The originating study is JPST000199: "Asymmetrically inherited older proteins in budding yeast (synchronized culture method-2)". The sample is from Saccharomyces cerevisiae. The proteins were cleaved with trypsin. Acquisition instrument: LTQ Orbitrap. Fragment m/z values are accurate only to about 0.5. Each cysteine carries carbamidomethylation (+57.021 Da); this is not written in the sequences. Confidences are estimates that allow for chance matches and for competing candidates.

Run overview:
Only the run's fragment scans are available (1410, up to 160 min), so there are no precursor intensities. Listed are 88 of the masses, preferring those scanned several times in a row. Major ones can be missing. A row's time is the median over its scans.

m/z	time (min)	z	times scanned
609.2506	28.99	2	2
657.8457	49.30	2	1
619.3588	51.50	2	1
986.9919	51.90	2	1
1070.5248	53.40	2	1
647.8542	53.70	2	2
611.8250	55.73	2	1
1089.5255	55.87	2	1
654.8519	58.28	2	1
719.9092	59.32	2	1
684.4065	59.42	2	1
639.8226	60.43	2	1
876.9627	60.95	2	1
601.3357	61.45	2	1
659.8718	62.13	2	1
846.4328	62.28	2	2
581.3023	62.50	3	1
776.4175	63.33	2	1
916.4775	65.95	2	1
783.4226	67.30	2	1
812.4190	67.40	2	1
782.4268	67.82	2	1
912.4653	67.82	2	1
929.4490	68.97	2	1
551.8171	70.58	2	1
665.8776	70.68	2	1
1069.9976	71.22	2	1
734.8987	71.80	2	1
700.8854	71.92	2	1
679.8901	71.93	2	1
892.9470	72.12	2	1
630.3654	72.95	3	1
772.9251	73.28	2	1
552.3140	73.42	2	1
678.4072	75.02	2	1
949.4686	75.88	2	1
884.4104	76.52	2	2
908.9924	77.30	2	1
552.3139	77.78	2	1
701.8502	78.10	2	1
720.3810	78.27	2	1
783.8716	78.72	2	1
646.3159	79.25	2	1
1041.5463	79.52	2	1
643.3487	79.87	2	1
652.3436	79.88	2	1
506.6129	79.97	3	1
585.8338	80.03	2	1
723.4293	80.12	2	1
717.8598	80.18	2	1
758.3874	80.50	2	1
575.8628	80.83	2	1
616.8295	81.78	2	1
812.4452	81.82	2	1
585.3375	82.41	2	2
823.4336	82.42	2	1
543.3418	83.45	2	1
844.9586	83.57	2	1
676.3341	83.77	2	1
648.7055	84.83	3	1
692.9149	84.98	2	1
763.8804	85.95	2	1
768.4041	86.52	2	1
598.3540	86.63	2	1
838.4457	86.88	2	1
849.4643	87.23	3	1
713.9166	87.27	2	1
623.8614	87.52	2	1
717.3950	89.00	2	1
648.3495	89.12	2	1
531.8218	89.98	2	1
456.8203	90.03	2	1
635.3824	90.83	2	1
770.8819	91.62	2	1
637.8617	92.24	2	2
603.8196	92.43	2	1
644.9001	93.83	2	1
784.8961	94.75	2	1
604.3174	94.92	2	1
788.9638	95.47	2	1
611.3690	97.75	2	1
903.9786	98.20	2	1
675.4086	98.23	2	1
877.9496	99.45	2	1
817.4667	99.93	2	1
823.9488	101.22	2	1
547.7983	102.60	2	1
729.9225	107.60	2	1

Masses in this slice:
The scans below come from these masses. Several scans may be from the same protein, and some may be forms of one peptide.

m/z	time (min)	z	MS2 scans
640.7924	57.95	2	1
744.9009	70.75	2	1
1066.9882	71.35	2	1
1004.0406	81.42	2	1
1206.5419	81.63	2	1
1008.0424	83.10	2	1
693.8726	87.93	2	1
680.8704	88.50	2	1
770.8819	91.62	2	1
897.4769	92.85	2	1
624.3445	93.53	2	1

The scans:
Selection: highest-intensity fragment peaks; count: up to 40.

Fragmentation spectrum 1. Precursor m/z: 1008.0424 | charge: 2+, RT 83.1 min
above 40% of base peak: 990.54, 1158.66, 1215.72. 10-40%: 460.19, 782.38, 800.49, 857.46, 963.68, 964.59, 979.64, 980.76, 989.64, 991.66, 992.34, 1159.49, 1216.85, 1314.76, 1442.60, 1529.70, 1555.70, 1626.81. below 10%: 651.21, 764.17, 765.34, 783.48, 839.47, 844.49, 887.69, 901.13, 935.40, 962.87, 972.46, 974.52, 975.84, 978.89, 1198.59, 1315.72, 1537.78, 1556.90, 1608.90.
Peak assignments: y4 460.19; y8 887.69; y9 +S 974.52; y11 +PS 1158.66; y12 +G 1215.72; y13 +V 1314.76; y15 +SQ 1529.70; y18 2+ +SAL 901.13; b9 857.46; b16 1555.70; b17 +A 1626.81; b9-H2O 839.47; b16-H2O 1537.78; b17-H2O 1608.90; b8-H2O or y7-H2O 782.38; y7 or b8 800.49; y14 or b15 1442.60; y11 iso1 1159.49; y12 iso1 1216.85; y13 iso1 1315.72
Assignment: TLSALSQVGPSSSNLLAQNK - near certain

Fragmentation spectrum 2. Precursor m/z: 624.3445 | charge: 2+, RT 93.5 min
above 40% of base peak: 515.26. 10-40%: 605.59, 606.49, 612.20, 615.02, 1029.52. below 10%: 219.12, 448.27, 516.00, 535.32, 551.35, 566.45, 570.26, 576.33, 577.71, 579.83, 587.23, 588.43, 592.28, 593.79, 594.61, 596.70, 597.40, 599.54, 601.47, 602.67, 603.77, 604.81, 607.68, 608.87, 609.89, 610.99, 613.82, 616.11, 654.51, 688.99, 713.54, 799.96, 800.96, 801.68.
Peak assignments: no assignments
Assignment: no confident match

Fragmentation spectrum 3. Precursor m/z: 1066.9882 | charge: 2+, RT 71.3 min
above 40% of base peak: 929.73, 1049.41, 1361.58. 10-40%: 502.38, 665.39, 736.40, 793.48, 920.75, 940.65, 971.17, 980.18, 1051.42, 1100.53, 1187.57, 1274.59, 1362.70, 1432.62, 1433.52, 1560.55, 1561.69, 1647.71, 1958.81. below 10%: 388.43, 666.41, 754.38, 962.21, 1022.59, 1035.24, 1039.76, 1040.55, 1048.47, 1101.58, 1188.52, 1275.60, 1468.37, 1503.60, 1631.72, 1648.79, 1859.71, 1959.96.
Peak assignments: y3 +NVR 388.43; y4 +N 502.38; y5 +Y 665.39; y6 +Q 793.48; y7 +F 940.65; y8 +C 1100.53; y9 +S 1187.57; y10 +S 1274.59; y11 +S 1361.58; y12 +A 1432.62; y13 +A 1503.60; y14 +G 1560.55; y15 +S 1647.71; y17 2+ +PL 929.73; y18 2+ +T 980.18; b16 1631.72; b18 +NN 1859.71; y18-H2O 2+ 971.17; b9-H2O 754.38; b19 or y18 1958.81; y5 iso1 666.41; y8 iso1 1101.58; y9 iso1 1188.52; y10 iso1 1275.60; y11 iso1 1362.70; y12 iso1 1433.52; y14 iso1 1561.69; y15 iso1 1648.79
Assignment: SSTPLSGAASSSCFQYNNVR - near certain

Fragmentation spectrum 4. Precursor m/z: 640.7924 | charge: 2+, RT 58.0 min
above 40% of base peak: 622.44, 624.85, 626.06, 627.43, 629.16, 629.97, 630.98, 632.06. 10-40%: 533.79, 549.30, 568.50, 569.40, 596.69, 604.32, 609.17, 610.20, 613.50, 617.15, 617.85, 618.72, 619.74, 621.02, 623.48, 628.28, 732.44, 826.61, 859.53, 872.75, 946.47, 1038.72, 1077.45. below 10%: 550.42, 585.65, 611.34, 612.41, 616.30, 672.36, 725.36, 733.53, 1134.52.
Peak assignments: y6 732.44; b4 549.30; b6 +FY 859.53; b7 +S 946.47; b8 +M 1077.45; b9 +G 1134.52; b4 iso1 550.42; y6 iso1 733.53
Assignment: RYNDFYSMGK - very likely

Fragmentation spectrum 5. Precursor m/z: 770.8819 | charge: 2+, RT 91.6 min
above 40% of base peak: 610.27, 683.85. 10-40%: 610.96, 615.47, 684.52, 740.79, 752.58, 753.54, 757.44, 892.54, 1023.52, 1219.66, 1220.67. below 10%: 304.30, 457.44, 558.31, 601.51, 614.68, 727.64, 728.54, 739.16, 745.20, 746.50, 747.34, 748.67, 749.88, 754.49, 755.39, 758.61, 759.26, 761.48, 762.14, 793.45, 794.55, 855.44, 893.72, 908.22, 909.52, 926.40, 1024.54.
Peak assignments: y3 +YLR(+6.02) 457.44; y4 +T 558.31; y5 +G 615.47; y7 +NY 892.54; y8 +M 1023.52; y10 +PV 1219.66; y10 2+ 610.27; y11 2+ +F 683.85; y12 2+ +S 727.64; b8 926.40; y6-NH3 761.48; y10-H2O 2+ 601.51; b3-H2O 304.30; b7-NH3 746.50; b8-NH3 909.52; parent-H2O 2+ 762.14; y7 iso1 893.72; y8 iso1 1024.54; y10 iso1 1220.67
Assignment: SSFPVMNYGTYLR(+6.02) - near certain

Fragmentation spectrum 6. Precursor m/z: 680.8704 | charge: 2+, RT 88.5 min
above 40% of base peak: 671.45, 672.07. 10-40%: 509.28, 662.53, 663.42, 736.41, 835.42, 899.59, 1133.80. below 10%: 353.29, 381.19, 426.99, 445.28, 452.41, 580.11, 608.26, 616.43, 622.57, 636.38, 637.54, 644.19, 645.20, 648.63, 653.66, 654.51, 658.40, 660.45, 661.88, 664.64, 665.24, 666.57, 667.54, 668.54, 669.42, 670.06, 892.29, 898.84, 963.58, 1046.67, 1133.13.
Peak assignments: y3 +SLR(+6.02) 381.19; y4 +A 452.41; y5 +G 509.28; y7 +NI 736.41; y8 +Y 899.59; y9 +F 1046.67; y10 +S 1133.80; b4-NH3 445.28; b5-NH3 608.26; b7-NH3 835.42; b8-NH3 892.29; parent-H2O 2+ 672.07
Assignment: QVSFYNIGASLR(+6.02) - near certain

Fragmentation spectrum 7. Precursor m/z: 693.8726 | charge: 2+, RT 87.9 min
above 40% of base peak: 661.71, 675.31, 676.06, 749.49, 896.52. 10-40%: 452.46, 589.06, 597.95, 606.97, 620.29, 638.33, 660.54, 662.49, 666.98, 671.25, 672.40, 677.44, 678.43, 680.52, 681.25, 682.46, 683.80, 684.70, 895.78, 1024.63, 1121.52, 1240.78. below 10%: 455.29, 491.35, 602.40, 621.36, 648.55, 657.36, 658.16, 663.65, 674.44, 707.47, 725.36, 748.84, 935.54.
Peak assignments: y3 +WLK(+6.02) 452.46; y5 +PI 662.49; y6 +S 749.49; y7 +F 896.52; y8 +Q 1024.63; y10 2+ +ST 606.97; b5 491.35; b6 +F 638.33; b7 +S 725.36; b9 +PI 935.54; b10 +W 1121.52; b6-H2O 620.29; b7-H2O 707.47; parent-H2O 2+ 684.70; y5 iso1 663.65
Assignment: SSSTQFSPIWLK(+6.02) - near certain

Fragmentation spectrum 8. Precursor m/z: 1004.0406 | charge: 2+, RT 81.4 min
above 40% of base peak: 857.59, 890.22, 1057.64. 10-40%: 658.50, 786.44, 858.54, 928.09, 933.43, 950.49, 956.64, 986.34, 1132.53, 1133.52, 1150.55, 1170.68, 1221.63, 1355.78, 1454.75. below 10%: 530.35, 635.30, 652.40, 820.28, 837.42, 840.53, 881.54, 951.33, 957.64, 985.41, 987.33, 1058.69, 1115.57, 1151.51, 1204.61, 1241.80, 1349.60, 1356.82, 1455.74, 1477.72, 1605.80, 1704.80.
Peak assignments: y4 530.35; y5 +Q 658.50; y6 +Q 786.44; y7 +A 857.59; y8 +V 956.64; y9 +T 1057.64; y10 +I 1170.68; y11 +A 1241.80; y12 +N 1355.78; y13 +V 1454.75; y16 2+ +PQV 890.22; b6 652.40; b8 +NA 837.42; b9 +I 950.49; b11 +TV 1150.55; b12 +A 1221.63; b13 +Q 1349.60; b14 +Q 1477.72; b15 +Q 1605.80; b16 +V 1704.80; y7-NH3 840.53; b6-NH3 635.30; b8-NH3 820.28; b9-NH3 933.43; b11-H2O 1132.53; b12-NH3 1204.61; y7 iso1 858.54; b9 iso1 951.33; y8 iso1 957.64; y9 iso1 1058.69; b11-H2O iso1 1133.52; b11 iso1 1151.51; y12 iso1 1356.82; y13 iso1 1455.74
Assignment: NNPQVVNAITVAQQQVQR - near certain

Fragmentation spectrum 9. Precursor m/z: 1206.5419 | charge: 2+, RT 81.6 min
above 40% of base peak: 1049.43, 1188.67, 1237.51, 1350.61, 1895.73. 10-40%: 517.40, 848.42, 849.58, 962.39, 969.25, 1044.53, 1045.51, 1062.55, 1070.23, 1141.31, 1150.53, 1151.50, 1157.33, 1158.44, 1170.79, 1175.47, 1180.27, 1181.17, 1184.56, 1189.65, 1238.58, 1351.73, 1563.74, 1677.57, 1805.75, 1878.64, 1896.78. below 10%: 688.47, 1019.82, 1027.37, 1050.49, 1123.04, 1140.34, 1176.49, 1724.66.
Peak assignments: y4 517.40; y6 +GN 688.47; y7 +C 848.42; y8 +N 962.39; y9 +S 1049.43; y10 +T 1150.53; y11 +S 1237.51; y12 +L 1350.61; y14 +NV 1563.74; y16 +QN 1805.75; y17 2+ +M 969.25; y19 2+ +TT 1070.23; b9 1062.55; b10 +L 1175.47; b15 1724.66; b17 +GN 1895.73; b9-H2O 1044.53; b10-NH3 1158.44; y7 iso1 849.58; y9 iso1 1050.49; y10 iso1 1151.50; b10 iso1 1176.49; y11 iso1 1238.58; y12 iso1 1351.73; b17 iso1 1896.78
Assignment: SWTTMQNNVLSTSNCGNPCLK - near certain

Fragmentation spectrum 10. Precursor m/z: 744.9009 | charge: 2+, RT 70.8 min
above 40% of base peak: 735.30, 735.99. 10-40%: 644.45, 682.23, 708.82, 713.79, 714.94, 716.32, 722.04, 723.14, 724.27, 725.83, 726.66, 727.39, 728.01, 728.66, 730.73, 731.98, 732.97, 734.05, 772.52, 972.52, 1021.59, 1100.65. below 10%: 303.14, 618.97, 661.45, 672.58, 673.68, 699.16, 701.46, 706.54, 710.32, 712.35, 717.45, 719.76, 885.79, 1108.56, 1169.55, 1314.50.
Peak assignments: y2 +QR 303.14; y5 +NQV 644.45; y6 +Q 772.52; y7 +I 885.79; y8 +S 972.52; y9 +Q 1100.65; b11 1314.50; b6-H2O 699.16; b10-NH3 1169.55; parent-H2O 2+ 735.99
Assignment: QFIQSIQNQVQR - near certain

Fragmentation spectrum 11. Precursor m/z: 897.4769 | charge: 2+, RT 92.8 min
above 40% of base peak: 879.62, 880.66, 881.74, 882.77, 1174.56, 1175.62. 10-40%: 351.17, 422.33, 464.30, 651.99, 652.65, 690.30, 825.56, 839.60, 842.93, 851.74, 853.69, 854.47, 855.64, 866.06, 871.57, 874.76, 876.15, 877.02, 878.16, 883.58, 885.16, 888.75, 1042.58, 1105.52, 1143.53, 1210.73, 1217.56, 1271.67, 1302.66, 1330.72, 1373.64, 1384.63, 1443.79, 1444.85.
Peak assignments: y3 +FGK 351.17; y4 +I 464.30; y6 +LL 690.30; y10 1174.56; y11 +K 1302.66; y11 2+ 651.99; b11 1217.56; b12 +L 1330.72; b13 +I 1443.79; parent-H2O 2+ 888.75; y10 iso1 1175.62; b13 iso1 1444.85
Assignment: SSTSEKPCNILLIFGK - near certain

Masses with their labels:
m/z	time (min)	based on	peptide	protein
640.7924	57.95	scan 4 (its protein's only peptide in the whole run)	RYNDFYSMGK	SEC10 (rests on one peptide)
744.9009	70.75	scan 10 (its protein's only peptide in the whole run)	QFIQSIQNQVQR	RSA1 (rests on one peptide)
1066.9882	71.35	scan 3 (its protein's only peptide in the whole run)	SSTPLSGAASSSCFQYNNVR	UBX7 (rests on one peptide)
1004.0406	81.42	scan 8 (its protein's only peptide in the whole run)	NNPQVVNAITVAQQQVQR	SNF5 (rests on one peptide)
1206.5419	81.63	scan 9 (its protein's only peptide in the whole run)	SWTTMQNNVLSTSNCGNPCLK	YAT1 (rests on one peptide)
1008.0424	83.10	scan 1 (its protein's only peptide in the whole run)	TLSALSQVGPSSSNLLAQNK	STE11 (rests on one peptide)
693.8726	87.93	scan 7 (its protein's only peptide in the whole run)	SSSTQFSPIWLK(+6.02)	STE5 (rests on one peptide)
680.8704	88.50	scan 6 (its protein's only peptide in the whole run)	QVSFYNIGASLR(+6.02)	CUZ1 (rests on one peptide)
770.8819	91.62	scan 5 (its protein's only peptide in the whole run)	SSFPVMNYGTYLR(+6.02)	PPM1 (rests on one peptide)
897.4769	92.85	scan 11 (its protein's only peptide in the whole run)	SSTSEKPCNILLIFGK	YGR283C (rests on one peptide)
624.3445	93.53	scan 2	unknown	-